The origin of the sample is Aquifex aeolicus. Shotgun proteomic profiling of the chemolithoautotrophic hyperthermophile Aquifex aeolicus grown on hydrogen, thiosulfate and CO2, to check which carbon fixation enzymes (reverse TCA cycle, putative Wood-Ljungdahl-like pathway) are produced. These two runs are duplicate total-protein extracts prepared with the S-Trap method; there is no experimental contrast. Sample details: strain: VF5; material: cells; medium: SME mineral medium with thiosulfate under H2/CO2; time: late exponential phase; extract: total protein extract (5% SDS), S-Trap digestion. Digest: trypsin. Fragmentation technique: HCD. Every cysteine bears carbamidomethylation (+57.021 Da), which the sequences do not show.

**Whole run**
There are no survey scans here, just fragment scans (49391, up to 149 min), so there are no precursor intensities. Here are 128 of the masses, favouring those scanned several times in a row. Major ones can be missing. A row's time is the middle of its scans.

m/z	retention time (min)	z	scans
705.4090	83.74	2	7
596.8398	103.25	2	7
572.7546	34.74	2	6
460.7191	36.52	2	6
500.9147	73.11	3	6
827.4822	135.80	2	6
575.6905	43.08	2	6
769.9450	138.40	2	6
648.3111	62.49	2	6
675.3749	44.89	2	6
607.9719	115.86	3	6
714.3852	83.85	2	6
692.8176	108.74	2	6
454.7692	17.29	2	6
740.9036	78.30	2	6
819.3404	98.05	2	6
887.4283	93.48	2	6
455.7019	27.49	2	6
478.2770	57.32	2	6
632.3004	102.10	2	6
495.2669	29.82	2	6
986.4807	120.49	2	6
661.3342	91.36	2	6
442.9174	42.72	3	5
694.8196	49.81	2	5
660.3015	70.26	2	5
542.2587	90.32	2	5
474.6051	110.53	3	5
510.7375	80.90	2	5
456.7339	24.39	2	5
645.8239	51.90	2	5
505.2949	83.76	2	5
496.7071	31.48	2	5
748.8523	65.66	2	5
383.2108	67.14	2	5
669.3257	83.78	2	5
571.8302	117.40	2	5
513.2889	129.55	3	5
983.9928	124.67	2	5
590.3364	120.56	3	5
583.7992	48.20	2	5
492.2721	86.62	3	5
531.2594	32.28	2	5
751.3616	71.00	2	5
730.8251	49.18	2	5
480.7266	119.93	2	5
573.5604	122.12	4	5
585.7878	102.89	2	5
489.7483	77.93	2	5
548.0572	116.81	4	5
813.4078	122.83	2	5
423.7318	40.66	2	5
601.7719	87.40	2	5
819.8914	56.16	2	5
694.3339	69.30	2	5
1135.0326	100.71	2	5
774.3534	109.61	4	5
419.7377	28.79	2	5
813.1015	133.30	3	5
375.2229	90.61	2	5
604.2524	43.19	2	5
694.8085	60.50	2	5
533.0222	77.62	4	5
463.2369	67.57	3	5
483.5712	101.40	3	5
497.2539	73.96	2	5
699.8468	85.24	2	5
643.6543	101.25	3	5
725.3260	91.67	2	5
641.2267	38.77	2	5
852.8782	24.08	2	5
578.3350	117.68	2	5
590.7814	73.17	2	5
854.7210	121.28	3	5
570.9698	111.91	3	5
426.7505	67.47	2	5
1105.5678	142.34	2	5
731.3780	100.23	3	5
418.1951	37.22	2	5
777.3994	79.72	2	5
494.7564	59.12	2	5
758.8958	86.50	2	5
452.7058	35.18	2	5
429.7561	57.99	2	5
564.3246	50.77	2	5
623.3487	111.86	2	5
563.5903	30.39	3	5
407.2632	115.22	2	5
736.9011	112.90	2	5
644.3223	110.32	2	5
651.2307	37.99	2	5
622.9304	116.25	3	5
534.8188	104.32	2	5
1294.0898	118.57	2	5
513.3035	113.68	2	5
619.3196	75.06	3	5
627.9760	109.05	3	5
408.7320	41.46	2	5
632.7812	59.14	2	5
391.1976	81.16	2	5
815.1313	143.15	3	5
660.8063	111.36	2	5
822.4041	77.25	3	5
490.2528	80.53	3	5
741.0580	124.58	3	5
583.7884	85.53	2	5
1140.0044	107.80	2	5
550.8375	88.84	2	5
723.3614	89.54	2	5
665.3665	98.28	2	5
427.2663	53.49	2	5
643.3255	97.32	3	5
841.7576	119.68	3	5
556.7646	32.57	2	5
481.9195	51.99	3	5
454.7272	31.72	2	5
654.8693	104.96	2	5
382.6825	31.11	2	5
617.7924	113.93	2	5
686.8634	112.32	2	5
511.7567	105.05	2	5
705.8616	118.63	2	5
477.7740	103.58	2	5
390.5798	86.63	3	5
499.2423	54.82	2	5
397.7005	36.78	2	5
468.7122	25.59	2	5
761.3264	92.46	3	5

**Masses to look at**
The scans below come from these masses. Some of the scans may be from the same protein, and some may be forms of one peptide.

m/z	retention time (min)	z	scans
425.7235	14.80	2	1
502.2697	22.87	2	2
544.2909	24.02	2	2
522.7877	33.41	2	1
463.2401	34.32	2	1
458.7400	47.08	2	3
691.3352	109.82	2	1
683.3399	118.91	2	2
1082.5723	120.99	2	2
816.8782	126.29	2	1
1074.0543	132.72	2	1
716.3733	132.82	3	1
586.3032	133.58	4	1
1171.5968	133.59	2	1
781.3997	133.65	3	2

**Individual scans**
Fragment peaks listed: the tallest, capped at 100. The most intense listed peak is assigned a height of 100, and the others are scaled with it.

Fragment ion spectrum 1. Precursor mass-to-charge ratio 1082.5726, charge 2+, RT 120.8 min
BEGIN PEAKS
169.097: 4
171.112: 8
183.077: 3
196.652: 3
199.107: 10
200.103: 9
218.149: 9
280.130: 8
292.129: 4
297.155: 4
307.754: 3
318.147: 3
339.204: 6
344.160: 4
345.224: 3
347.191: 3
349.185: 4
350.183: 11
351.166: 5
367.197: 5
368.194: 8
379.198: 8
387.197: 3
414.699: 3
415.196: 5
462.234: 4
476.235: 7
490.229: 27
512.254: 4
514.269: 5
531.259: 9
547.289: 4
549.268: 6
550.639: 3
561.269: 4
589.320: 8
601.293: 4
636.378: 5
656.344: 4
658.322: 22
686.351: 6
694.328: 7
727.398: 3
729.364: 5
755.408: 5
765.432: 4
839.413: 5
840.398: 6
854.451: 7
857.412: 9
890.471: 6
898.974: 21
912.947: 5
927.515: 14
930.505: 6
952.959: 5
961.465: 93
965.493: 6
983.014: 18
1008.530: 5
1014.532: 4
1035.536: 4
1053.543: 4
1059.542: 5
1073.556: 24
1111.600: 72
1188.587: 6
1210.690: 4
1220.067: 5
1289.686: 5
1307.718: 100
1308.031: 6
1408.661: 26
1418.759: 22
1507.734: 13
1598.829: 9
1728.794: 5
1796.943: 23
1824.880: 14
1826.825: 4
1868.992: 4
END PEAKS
Possible sequences:
  QAPAPTYQPVPSPQILEEAK | firm, 99%
From: Ribonuclease Y (rny, O67622)
Ion assignments:
mz,ion
1307.718,y(12)
1111.600,y(10)
490.229,int PTYQ
1073.556,parent-H2O++
1796.943,y(16)
1418.759,y(13)-NH3
658.322,int PAPTYQ
898.974,y(16)++
983.014,y(18)++
927.515,y(8)
350.183,b(4)-H2O
199.107,int PT
1598.829,y(14)
200.103,b(2)
857.412,b(8)
218.149,y(2)
280.130,b(3)-NH3
368.194,b(4)
171.112,int PT-CO
589.320,y(5)
476.235,y(4)
890.471,y(16)-NH3++
686.351,int PTYQPV
549.268,b(6)-NH3
339.204,int PQI
840.398,b(8)-NH3
839.413,b(8)-H2O
729.364,b(7)
351.166,b(4)-NH3
367.197,int PAPT
1053.543,b(10)
169.097,int AP
297.155,b(3)
1035.536,b(10)-H2O
292.129,int YQ
347.191,y(3)
183.077,b(2)-NH3

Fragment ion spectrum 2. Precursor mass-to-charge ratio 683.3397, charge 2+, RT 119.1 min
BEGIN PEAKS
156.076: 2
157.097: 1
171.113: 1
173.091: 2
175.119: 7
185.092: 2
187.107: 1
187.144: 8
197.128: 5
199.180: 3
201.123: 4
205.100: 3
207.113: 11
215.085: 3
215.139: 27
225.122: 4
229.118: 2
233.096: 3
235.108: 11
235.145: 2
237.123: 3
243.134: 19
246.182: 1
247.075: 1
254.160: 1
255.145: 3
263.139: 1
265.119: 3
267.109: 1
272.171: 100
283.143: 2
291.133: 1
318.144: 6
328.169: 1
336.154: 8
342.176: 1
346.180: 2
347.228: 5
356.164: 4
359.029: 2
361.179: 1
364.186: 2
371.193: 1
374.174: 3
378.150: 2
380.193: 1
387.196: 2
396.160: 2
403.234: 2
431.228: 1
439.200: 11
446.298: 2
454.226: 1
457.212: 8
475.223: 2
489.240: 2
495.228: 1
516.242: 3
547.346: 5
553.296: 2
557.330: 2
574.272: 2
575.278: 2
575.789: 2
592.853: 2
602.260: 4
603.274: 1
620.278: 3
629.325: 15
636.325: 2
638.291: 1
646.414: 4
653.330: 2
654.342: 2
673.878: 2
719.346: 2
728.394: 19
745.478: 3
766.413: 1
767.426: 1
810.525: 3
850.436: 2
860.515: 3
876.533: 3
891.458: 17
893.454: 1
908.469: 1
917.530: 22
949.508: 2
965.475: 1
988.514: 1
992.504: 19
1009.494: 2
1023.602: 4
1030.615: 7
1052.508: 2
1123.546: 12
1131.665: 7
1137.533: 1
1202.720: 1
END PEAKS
Possible sequences:
  ELMTYVLEDPR | firm, 99%
From: Phosphate-specific transport system accessory protein PhoU homolog (phoU, O67053)
Ion assignments:
mz,ion
272.171,y(2)
215.139,a(2)
992.504,y(8)
243.134,b(2)
728.394,y(6)
891.458,y(7)
629.325,y(5)
1123.546,y(9)
457.212,b(4)-H2O
175.119,y(1)
356.164,b(3)-H2O
225.122,b(2)-H2O
516.242,y(4)
620.278,b(5)-H2O
374.174,b(3)
215.085,int MT-H2O
233.096,int MT
255.145,y(2)-NH3
265.119,int TY
205.100,int MT-CO
237.123,int TY-CO
378.150,int MTY-H2O
475.223,b(4)
850.436,b(7)
387.196,y(3)
719.346,b(6)-H2O
235.145,int YV-CO
396.160,int MTY
364.186,int TYV
346.180,a(3)
254.160,y(2)-H2O
495.228,int MTYV
263.139,int YV
638.291,b(5)
Probably co-isolated: YATLGDVVTVTVK, charge 2, m/z 683.38; its peaks: b(2) 235.108, y(2) 246.182, b(3) 336.154, y(3) 347.228, y(4) 446.298, y(5) 547.346, y(6) 646.414, y(7) 745.478, y(8) 860.515, y(9) 917.530, y(10) 1030.615, y(11) 1131.665

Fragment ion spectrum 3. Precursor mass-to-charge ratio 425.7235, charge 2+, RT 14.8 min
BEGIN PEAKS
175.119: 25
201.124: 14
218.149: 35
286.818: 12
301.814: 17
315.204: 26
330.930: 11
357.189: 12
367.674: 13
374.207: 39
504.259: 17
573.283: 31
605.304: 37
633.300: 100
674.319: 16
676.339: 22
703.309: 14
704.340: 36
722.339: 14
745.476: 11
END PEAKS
Possible sequences:
  RAEFEAK | fair, 75%
  something unlisted | speculative, 25%
From: Ribonuclease Y (rny, O67622), if the peptide is right
Ion assignments:
mz,ion
633.300,b(5)
605.304,a(5)
704.340,b(6)
218.149,y(2)
676.339,y(6)-H2O
504.259,b(4)
201.124,y(2)-NH3
357.189,b(3)

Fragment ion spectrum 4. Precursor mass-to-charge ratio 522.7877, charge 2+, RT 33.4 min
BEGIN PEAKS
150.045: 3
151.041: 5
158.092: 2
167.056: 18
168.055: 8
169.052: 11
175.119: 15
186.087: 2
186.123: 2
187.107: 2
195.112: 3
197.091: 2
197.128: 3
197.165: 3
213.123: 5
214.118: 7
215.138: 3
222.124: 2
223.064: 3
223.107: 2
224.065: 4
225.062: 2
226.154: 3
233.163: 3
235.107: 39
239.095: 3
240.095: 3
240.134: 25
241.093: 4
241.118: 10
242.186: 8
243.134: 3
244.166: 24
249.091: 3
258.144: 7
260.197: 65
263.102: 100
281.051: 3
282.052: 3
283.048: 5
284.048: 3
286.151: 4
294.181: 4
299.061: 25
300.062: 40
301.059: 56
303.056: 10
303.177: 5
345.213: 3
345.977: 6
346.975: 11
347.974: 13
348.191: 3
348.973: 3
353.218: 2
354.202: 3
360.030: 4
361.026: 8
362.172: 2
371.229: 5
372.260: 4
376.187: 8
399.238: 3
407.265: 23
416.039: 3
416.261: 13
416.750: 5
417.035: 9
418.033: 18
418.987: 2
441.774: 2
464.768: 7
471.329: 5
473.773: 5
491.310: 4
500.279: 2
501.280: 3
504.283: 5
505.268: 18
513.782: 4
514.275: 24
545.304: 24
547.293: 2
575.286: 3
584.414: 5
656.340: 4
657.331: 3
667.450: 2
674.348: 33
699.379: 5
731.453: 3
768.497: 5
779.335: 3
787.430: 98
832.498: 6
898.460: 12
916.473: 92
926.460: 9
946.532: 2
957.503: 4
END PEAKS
Possible sequences:
  KELEELQR | firm, 99%
From: Ribonuclease Y (rny, O67622)
Ion assignments:
mz,ion
787.430,y(6)
916.473,y(7)
674.348,y(5)
240.134,b(2)-H2O
514.275,parent-NH3++
545.304,y(4)
175.119,y(1)
416.261,y(3)
898.460,y(7)-H2O
241.118,b(2)-NH3
258.144,b(2)
303.177,y(2)
371.229,b(3)
513.782,parent-H2O++
656.340,y(5)-H2O
286.151,y(2)-NH3
354.202,b(3)-NH3
399.238,y(3)-NH3
353.218,b(3)-H2O
158.092,y(1)-NH3

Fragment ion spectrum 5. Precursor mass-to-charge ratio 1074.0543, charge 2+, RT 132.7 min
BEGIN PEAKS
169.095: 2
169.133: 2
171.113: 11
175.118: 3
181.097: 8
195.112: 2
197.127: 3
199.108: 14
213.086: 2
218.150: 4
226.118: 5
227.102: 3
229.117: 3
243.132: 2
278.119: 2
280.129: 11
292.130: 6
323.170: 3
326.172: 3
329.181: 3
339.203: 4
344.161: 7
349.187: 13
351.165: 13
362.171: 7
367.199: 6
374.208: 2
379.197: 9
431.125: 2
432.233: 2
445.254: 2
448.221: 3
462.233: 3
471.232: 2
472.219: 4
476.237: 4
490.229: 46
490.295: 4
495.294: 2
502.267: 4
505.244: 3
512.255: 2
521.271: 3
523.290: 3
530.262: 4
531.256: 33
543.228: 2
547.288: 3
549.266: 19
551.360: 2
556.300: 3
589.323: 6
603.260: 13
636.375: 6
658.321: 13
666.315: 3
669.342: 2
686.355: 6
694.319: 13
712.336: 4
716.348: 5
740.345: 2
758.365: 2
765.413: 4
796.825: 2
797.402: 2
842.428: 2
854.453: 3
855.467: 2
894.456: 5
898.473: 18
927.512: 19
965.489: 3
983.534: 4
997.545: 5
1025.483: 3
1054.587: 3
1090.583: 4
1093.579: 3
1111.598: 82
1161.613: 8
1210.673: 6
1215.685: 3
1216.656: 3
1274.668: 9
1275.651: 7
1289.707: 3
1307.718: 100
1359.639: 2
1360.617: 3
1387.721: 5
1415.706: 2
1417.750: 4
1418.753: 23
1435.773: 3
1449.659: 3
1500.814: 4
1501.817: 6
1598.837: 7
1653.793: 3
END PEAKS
Against scan 1, this peptide measures about 17.04 Da lighter. Shared peaks include that scan's y(2), y(4), y(5), y(8), y(10), y(12) and y(14). Moved by the same mass: scan 1's b(4) to 351.165, b(7) to 712.336.
Possible sequences:
  [-17.0265]-QAPAPTYQPVPSPQILEEAK | firm, 99%
From: Ribonuclease Y (rny, O67622)
Ion assignments:
mz,ion
1307.718,y(12)
1111.598,y(10)
490.229,int PTYQ
531.256,b(6)-H2O
1418.753,y(13)-NH3
927.512,y(8)
549.266,b(6)
199.108,int PT
658.321,int PAPTYQ
694.319,b(7)-H2O
351.165,b(4)
171.113,int PT-CO
280.129,b(3)
181.097,int PT-H2O
362.171,int PTY
1598.837,y(14)
344.161,int PTY-H2O
686.355,int PTYQPV
589.323,y(5)
367.199,int PAPT
636.375,int PSPQIL
292.130,int YQ
1210.673,y(11)
226.118,int QP
530.262,int PAPTY
1417.750,y(13)-H2O
476.237,y(4)
712.336,b(7)
218.150,y(2)
339.203,int PQI
521.271,a(6)
323.170,a(4)
1289.707,y(12)-H2O
1435.773,y(13)
547.288,y(10)-H2O++
556.300,y(10)++
197.127,int PV
523.290,int PSPQI
448.221,b(5)
1093.579,y(10)-H2O
329.181,y(3)-H2O
169.095,int AP
243.132,int LE
169.133,int PV-CO

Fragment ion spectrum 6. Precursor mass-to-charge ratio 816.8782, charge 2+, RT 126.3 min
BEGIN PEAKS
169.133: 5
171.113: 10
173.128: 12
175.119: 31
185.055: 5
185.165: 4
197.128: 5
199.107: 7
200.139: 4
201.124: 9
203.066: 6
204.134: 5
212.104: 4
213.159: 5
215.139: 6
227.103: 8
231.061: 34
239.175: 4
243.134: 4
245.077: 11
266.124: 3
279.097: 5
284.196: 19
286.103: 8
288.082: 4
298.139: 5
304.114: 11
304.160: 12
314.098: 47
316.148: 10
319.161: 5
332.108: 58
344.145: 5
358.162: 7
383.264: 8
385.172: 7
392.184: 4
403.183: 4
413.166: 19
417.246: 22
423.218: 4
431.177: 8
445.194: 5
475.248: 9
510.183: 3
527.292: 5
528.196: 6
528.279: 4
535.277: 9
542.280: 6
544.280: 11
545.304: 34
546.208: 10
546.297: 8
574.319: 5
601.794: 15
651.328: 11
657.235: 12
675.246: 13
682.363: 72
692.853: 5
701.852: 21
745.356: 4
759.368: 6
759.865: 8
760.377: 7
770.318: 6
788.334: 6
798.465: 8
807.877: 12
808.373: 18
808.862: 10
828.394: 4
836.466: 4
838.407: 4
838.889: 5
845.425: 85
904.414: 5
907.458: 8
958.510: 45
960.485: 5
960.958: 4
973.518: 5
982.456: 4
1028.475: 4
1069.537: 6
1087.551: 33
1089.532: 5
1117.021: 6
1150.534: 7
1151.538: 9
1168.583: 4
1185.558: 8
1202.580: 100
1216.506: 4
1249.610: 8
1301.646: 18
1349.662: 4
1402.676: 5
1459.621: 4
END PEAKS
Possible sequences:
  DDTVDELYHQLER | firm, 99%
From: Phosphate-specific transport system accessory protein PhoU homolog (phoU, O67053)
Ion assignments:
mz,ion
1202.580,y(9)
845.425,y(6)
682.363,y(5)
332.108,b(3)
314.098,b(3)-H2O
958.510,y(7)
545.304,y(4)
231.061,b(2)
1087.551,y(8)
175.119,y(1)
417.246,y(3)
701.852,y(11)++
413.166,b(4)-H2O
808.373,parent-NH3++
1301.646,y(10)
601.794,y(9)++
675.246,b(6)
807.877,parent-H2O++
657.235,b(6)-H2O
304.160,y(2)
173.128,int TV-CO
245.077,int DE
651.328,y(10)++
304.114,a(3)
544.280,y(8)++
546.208,b(5)
316.148,int DTV
535.277,y(8)-H2O++
201.124,int TV
1185.558,y(9)-NH3
759.865,y(12)++ iso1
431.177,b(4)
358.162,int DEL
203.066,a(2)
528.196,b(5)-H2O
215.139,int EL-CO
770.318,b(7)-H2O
759.368,y(12)++
1069.537,y(8)-H2O
788.334,b(7)
445.194,int TVDE
527.292,y(4)-H2O
344.145,int VDE
298.139,int DTV-H2O
243.134,int EL
403.183,a(4)
1216.506,b(10)
528.279,y(4)-NH3
828.394,y(6)-NH3
423.218,y(6)++
266.124,int HQ

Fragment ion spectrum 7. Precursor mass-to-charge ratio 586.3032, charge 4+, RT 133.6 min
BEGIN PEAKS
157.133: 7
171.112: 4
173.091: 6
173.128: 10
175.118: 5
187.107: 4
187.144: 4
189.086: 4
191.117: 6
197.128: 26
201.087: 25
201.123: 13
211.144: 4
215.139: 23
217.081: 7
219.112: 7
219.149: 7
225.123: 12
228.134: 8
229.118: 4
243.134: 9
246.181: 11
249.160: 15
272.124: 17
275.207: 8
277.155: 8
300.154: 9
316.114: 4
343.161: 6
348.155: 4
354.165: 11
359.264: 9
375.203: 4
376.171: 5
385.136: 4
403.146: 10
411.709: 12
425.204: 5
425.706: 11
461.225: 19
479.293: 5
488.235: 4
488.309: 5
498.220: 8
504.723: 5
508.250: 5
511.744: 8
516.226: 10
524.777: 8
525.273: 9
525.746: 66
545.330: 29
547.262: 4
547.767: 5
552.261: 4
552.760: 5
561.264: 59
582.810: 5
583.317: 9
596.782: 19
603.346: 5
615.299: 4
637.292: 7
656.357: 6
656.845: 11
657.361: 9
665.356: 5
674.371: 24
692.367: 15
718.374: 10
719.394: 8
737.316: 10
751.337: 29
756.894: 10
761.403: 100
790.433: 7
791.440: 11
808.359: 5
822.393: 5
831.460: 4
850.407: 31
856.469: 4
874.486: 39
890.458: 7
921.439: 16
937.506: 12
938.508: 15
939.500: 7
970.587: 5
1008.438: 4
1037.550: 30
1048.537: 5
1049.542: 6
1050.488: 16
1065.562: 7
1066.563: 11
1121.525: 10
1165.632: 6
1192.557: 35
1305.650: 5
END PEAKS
Possible sequences:
  IADHAENVAEAAIYLSEGEIVK | firm, 99%
From: Phosphate-specific transport system accessory protein PhoU homolog (phoU, O67053)
Ion assignments:
mz,ion
761.403,y(7)
525.746,b(10)++
561.264,b(11)++
874.486,y(8)
1192.557,b(12)
850.407,b(8)
1037.550,y(9)
545.330,y(5)
751.337,b(7)
201.087,int AE
674.371,y(6)
215.139,int EI-CO
596.782,b(12)++
461.225,b(9)++
272.124,int AEA
1050.488,b(10)
921.439,b(9)
249.160,int IY-CO
201.123,int LS
225.123,int EI-H2O
425.706,b(8)++
246.181,y(2)
173.128,int LS-CO
403.146,int SEGE
1121.525,b(11)
243.134,int EI
300.154,b(3)
359.264,y(3)
277.155,int IY
217.081,int SE
637.292,b(6)
219.112,b(4)++
157.133,a(2)
656.357,y(6)-H2O
173.091,int AE-CO
343.161,int ENV
508.250,b(5)
1305.650,b(13)
552.760,b(11)-H2O++ iso1
488.309,y(4)
376.171,b(7)++
552.261,b(11)-H2O++
189.086,int SE-CO
316.114,int EGE
171.112,int VA
856.469,y(8)-H2O

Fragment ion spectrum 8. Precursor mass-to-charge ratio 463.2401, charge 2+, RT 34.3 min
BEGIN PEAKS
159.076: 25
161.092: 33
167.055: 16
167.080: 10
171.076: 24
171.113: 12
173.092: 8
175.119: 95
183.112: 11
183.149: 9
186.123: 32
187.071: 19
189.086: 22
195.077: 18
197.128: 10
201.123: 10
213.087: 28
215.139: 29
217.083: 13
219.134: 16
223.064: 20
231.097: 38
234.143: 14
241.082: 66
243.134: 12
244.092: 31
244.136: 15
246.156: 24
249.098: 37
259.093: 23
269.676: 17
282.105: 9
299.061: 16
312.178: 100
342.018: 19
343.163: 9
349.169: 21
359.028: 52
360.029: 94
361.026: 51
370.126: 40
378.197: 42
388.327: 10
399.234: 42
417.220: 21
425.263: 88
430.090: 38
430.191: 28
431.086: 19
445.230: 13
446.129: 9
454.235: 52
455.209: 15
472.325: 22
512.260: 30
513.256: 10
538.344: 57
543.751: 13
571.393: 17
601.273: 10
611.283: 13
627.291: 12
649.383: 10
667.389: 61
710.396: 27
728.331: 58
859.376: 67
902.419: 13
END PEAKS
Possible sequences:
  EEELLHR | firm, 99%
From: Ribonuclease Y (rny, O67622)
Ion assignments:
mz,ion
312.178,y(2)
175.119,y(1)
425.263,y(3)
241.082,b(2)-H2O
667.389,y(5)
538.344,y(4)
454.235,parent-H2O++
370.126,b(3)-H2O
231.097,a(2)
259.093,b(2)
269.676,y(4)++
649.383,y(5)-H2O

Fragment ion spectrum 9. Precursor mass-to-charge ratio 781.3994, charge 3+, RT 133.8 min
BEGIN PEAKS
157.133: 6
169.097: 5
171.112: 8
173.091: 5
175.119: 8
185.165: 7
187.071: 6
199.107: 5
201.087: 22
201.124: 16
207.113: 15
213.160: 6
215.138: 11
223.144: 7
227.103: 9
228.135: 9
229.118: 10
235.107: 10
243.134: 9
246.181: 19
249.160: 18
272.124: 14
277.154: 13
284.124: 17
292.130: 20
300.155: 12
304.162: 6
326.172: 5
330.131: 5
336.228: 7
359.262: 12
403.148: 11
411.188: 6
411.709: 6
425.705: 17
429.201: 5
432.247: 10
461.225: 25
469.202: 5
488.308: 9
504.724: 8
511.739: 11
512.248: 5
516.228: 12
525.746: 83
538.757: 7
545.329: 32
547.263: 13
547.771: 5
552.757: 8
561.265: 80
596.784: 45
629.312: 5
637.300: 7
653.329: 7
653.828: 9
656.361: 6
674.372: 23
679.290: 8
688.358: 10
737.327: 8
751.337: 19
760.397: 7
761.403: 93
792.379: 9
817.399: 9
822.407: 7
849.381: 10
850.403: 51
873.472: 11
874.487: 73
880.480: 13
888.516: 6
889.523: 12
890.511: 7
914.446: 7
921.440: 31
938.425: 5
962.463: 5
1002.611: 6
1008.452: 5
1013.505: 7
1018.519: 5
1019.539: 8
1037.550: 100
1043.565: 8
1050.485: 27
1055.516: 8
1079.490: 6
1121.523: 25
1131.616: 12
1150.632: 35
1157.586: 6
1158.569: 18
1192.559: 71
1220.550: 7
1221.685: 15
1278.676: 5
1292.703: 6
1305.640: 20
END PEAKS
Same neutral mass as scan 7, at another charge and at about the same time. Recurring here: scan 7's y(2), y(3), y(4), y(5), y(6), y(7), y(8) and y(9).
Possible sequences:
  IADHAENVAEAAIYLSEGEIVK | firm, 99%
From: Phosphate-specific transport system accessory protein PhoU homolog (phoU, O67053)
Ion assignments:
mz,ion
1037.550,y(9)
761.403,y(7)
525.746,b(10)++
561.265,b(11)++
874.487,y(8)
1192.559,b(12)
850.403,b(8)
596.784,b(12)++
1150.632,y(10)
545.329,y(5)
921.440,b(9)
1050.485,b(10)
1121.523,b(11)
461.225,b(9)++
674.372,y(6)
201.087,int AE
1305.640,b(13)
246.181,y(2)
751.337,b(7)
249.160,int IY-CO
425.705,b(8)++
201.124,int LS
272.124,int AEA
277.154,int IY
300.155,b(3)
359.262,y(3)
403.148,int SEGE
215.138,int EI-CO
653.828,b(13)++ iso1
243.134,int EI
488.308,y(4)
552.757,b(11)-NH3++
1019.539,y(9)-H2O
171.112,int VA
637.300,b(6)
1013.505,y(19)-NH3++
185.165,int IV-CO
822.407,a(8)
653.329,b(13)++
1292.703,y(12)
656.361,y(6)-H2O
157.133,a(2)
187.071,int AD
213.160,int IV
429.201,int EGEI
173.091,int AE-CO

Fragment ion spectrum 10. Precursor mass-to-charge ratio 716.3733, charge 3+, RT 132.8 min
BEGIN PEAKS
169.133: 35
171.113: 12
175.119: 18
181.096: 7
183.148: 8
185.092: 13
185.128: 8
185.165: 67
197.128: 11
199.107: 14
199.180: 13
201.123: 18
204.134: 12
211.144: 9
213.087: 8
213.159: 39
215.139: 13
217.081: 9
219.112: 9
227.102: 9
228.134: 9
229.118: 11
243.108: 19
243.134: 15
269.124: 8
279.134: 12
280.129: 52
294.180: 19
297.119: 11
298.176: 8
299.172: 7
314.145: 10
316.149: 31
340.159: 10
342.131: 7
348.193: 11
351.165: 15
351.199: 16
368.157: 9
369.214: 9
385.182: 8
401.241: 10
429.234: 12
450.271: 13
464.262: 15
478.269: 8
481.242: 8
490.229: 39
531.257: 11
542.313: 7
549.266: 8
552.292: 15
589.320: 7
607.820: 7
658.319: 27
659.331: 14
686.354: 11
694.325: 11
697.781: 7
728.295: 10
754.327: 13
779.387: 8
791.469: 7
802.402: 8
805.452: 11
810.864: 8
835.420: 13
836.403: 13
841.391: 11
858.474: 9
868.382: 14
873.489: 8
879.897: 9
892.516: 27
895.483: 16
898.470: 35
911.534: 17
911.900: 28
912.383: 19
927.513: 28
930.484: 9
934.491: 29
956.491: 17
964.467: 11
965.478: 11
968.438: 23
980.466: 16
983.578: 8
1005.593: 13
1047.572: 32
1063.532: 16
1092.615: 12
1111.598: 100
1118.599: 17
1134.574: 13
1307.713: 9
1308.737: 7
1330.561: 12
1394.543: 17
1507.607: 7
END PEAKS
Same neutral mass as scan 5, in a different charge state and at about the same time. Shared peaks include scan 5's b(3), b(4), b(6), y(5), y(8), y(10) and y(12).
Possible sequences:
  [-17.0265]-QAPAPTYQPVPSPQILEEAK | good, 90%
From: Ribonuclease Y (rny, O67622)
Ion assignments:
mz,ion
1111.598,y(10)
280.129,b(3)
934.491,y(17)++
927.513,y(8)
201.123,y(2)-NH3
351.165,b(4)
464.262,y(8)++
531.257,b(6)-H2O
694.325,b(7)-H2O
1307.713,y(12)
549.266,b(6)
589.320,y(5)

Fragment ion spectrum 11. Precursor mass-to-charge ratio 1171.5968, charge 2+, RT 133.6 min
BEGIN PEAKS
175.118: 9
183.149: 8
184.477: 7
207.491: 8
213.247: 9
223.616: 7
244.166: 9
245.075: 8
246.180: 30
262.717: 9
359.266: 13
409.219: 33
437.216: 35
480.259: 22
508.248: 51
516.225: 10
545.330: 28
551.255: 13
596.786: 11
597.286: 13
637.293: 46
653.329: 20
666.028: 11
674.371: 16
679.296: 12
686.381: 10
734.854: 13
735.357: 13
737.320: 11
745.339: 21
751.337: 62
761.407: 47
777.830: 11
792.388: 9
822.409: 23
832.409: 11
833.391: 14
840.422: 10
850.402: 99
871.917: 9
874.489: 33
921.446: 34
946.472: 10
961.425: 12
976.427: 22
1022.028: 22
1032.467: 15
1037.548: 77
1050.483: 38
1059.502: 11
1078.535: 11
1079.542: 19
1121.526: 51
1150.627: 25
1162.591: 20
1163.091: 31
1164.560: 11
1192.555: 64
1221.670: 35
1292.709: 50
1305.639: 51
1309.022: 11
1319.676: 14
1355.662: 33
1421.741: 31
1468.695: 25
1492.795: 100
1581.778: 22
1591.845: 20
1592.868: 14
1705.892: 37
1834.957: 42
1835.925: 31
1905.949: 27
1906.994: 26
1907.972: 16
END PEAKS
The same neutral mass as scan 9, in a different charge state and at about the same time. Recurring here: scan 9's y(3), y(5), y(6), y(7), y(8), y(9), y(10) and y(12).
Possible sequences:
  IADHAENVAEAAIYLSEGEIVK | firm, 99%
From: Phosphate-specific transport system accessory protein PhoU homolog (phoU, O67053)
Ion assignments:
mz,ion
1492.795,y(14)
850.402,b(8)
1037.548,y(9)
1192.555,b(12)
751.337,b(7)
508.248,b(5)
1305.639,b(13)
1121.526,b(11)
1292.709,y(12)
761.407,y(7)
637.293,b(6)
1834.957,y(17)
1050.483,b(10)
1705.892,y(16)
1221.670,y(11)
437.216,b(4)
921.446,b(9)
874.489,y(8)
409.219,a(4)
1421.741,y(13)
1163.091,parent-NH3++
246.180,y(2)
545.330,y(5)
1905.949,y(18)
1468.695,b(14)
1150.627,y(10)
822.409,a(8)
1022.028,y(19)++
1581.778,b(15)
480.259,a(5)
1162.591,parent-H2O++
653.329,b(13)++
1591.845,y(15)
1079.542,y(20)++
674.371,y(6)
1032.467,b(10)-H2O
833.391,b(8)-NH3
735.357,b(14)++ iso1
359.266,y(3)
597.286,b(12)++ iso1
734.854,b(14)++
832.409,b(8)-H2O
1164.560,a(12)
596.786,b(12)++

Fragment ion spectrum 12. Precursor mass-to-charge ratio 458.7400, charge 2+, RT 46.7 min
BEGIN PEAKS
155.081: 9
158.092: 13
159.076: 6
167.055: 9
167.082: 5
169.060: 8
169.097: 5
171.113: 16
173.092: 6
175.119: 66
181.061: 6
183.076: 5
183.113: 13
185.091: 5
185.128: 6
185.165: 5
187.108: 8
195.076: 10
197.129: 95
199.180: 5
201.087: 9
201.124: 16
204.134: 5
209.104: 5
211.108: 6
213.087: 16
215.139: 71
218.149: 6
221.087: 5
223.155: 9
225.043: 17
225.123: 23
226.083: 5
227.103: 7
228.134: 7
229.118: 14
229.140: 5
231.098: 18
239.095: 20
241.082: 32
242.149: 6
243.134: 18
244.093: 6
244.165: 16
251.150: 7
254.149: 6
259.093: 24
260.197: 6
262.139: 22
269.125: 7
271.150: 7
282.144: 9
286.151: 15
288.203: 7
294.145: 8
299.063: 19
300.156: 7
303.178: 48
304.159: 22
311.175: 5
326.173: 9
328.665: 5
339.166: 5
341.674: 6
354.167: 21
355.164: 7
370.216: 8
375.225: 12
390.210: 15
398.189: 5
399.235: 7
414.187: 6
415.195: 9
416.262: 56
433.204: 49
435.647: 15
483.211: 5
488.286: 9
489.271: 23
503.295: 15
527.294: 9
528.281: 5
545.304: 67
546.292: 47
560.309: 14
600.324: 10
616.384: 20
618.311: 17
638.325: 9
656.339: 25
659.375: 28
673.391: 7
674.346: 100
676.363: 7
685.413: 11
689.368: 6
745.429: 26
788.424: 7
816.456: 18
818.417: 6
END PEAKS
Relative to scan 4, this peptide measures about 128.10 Da lighter. Shared peaks include that scan's y(1), y(2), y(3), y(4) and y(5). Moved by the same mass: that scan's b(3) to 243.134 (b(2) here).
Possible sequences:
  ELEELQR | good, 95%
From: Ribonuclease Y (rny, O67622)
Ion assignments:
mz,ion
674.346,y(5)
215.139,a(2)
545.304,y(4)
175.119,y(1)
416.262,y(3)
303.178,y(2)
656.339,y(5)-H2O
225.123,b(2)-H2O
354.167,b(3)-H2O
243.134,b(2)
286.151,y(2)-NH3
158.092,y(1)-NH3
527.294,y(4)-H2O
399.235,y(3)-NH3
483.211,b(4)-H2O
528.281,y(4)-NH3

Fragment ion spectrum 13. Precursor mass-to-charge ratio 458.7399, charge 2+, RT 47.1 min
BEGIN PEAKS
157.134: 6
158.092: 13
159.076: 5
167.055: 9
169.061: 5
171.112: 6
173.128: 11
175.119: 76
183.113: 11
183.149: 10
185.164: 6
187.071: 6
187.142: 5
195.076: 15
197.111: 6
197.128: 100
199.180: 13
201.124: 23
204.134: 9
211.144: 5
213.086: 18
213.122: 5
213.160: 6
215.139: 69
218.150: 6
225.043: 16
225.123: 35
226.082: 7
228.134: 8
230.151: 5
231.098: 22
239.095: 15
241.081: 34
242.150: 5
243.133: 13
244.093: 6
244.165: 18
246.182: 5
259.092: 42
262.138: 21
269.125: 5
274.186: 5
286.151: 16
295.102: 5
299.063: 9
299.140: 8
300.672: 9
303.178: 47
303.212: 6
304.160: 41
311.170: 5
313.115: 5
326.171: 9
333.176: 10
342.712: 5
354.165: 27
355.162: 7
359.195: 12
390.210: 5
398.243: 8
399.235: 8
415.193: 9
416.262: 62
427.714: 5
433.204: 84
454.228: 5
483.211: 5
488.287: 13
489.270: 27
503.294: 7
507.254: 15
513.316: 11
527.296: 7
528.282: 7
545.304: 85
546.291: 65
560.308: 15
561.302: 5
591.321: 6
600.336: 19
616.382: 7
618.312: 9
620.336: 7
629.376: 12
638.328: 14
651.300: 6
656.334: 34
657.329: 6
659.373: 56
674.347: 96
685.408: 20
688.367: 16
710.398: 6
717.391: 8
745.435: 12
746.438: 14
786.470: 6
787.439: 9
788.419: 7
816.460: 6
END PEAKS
The same precursor as scan 12 and at about the same time. Recurring here: scan 12's b(2), y(1), y(2), y(3), y(4) and y(5).
Possible sequences:
  ELEELQR | firm, 99%
From: Ribonuclease Y (rny, O67622)
Ion assignments:
mz,ion
674.347,y(5)
545.304,y(4)
175.119,y(1)
215.139,a(2)
416.262,y(3)
303.178,y(2)
225.123,b(2)-H2O
656.334,y(5)-H2O
354.165,b(3)-H2O
286.151,y(2)-NH3
243.133,b(2)
158.092,y(1)-NH3
787.439,y(6)
399.235,y(3)-NH3
527.296,y(4)-H2O
528.282,y(4)-NH3
483.211,b(4)-H2O

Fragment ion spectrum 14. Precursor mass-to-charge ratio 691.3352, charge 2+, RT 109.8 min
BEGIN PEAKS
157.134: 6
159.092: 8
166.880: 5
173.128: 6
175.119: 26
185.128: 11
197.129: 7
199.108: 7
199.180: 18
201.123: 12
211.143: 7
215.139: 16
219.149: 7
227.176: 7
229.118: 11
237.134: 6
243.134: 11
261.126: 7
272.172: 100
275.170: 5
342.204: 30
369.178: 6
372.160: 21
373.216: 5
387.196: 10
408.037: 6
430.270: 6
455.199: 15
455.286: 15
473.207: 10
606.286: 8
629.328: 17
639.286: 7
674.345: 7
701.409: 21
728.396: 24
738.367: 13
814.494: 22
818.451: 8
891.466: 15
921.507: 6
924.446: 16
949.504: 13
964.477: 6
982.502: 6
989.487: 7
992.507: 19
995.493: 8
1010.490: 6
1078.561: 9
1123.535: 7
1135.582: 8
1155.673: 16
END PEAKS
Against scan 2, the neutral mass is about 15.99 Da heavier. The peaks in common include scan 2's b(2), y(1), y(2), y(3), y(5), y(6), y(7) and y(8).
Possible sequences:
  ELM[+15.9949]TYVLEDPR | firm, 99%
From: Phosphate-specific transport system accessory protein PhoU homolog (phoU, O67053)
Ion assignments:
mz,ion
272.172,y(2)
342.204,int VLE
175.119,y(1)
728.396,y(6)
372.160,b(3)-H2O
992.507,y(8)
629.328,y(5)
215.139,a(2)
891.466,y(7)
243.134,b(2)
387.196,y(3)
473.207,b(4)-H2O
261.126,int LM[+15.9949]

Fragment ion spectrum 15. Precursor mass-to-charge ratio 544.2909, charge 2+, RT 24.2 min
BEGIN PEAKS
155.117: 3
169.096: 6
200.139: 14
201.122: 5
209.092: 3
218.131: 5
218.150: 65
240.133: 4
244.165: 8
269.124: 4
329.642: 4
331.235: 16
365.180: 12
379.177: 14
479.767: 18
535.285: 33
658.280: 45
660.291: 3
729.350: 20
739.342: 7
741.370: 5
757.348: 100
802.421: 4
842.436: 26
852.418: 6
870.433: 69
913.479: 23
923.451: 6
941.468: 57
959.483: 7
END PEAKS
Possible sequences:
  EREENVLAK | firm, 99%
From: Ribonuclease Y (rny, O67622)
Ion assignments:
mz,ion
757.348,b(6)
870.433,b(7)
218.150,y(2)
941.468,b(8)
658.280,b(5)
535.285,parent-H2O++
842.436,a(7)
913.479,a(8)
729.350,a(6)
479.767,y(8)++
331.235,y(3)
379.177,b(6)++
200.139,y(2)-H2O
739.342,b(6)-H2O
852.418,b(7)-H2O
923.451,b(8)-H2O
201.122,y(2)-NH3
329.642,b(5)++
269.124,b(2)-NH3

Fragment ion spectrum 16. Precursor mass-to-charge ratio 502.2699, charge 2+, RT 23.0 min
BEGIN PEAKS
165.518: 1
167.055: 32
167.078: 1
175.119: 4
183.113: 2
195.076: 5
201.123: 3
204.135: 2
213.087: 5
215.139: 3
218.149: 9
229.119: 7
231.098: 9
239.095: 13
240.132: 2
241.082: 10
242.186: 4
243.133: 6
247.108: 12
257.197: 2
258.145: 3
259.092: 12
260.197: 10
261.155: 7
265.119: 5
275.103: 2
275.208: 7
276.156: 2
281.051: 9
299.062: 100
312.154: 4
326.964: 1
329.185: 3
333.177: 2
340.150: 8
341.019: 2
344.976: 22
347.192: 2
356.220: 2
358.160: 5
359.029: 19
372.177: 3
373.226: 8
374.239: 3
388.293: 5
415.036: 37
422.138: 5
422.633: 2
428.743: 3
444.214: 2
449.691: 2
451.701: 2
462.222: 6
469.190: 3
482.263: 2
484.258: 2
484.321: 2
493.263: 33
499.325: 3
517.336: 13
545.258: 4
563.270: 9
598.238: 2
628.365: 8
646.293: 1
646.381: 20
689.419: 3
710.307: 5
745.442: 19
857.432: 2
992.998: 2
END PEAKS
Possible sequences:
  EEVEELKK | firm, 99%
From: Ribonuclease Y (rny, O67622)
Ion assignments:
mz,ion
493.263,parent-H2O++
646.381,y(5)
745.442,y(6)
517.336,y(4)
259.092,b(2)
241.082,b(2)-H2O
231.098,a(2)
373.226,y(6)++
628.365,y(5)-H2O
340.150,b(3)-H2O
275.208,y(2)
388.293,y(3)
358.160,b(3)
372.177,int EEL
499.325,y(4)-H2O
428.743,y(7)-H2O++
469.190,b(4)-H2O
857.432,b(7)
598.238,b(5)-H2O
257.197,y(2)-H2O

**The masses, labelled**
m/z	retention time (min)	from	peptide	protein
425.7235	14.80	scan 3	RAEFEAK (uncertain)	rny, if the peptide is right
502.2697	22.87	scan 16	EEVEELKK	rny
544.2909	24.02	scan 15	EREENVLAK	rny
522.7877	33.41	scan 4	KELEELQR	rny
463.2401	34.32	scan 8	EEELLHR	rny
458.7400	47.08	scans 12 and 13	ELEELQR	rny
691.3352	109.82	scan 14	ELM[+15.9949]TYVLEDPR	phoU
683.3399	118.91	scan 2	ELMTYVLEDPR	phoU
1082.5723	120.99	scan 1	QAPAPTYQPVPSPQILEEAK	rny
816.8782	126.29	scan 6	DDTVDELYHQLER	phoU
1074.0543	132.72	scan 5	[-17.0265]-QAPAPTYQPVPSPQILEEAK	rny
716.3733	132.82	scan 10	[-17.0265]-QAPAPTYQPVPSPQILEEAK	rny
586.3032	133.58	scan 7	IADHAENVAEAAIYLSEGEIVK	phoU
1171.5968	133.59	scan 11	IADHAENVAEAAIYLSEGEIVK	phoU
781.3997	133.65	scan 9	IADHAENVAEAAIYLSEGEIVK	phoU

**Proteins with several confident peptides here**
- Scans 1, 4, 5, 8, 10, 12, 13, 15 and 16: 6 peptides of Ribonuclease Y (rny, O67622). These scans cover residues 28-47, 110-118, 133-139 and 169-184 of its 558 residues. Scan 3 may belong here too.
- Scans 2, 6, 7, 9, 11 and 14: 3 peptides of Phosphate-specific transport system accessory protein PhoU homolog (phoU, O67053). These scans cover residues 150-173 and 191-212 of its 221 residues.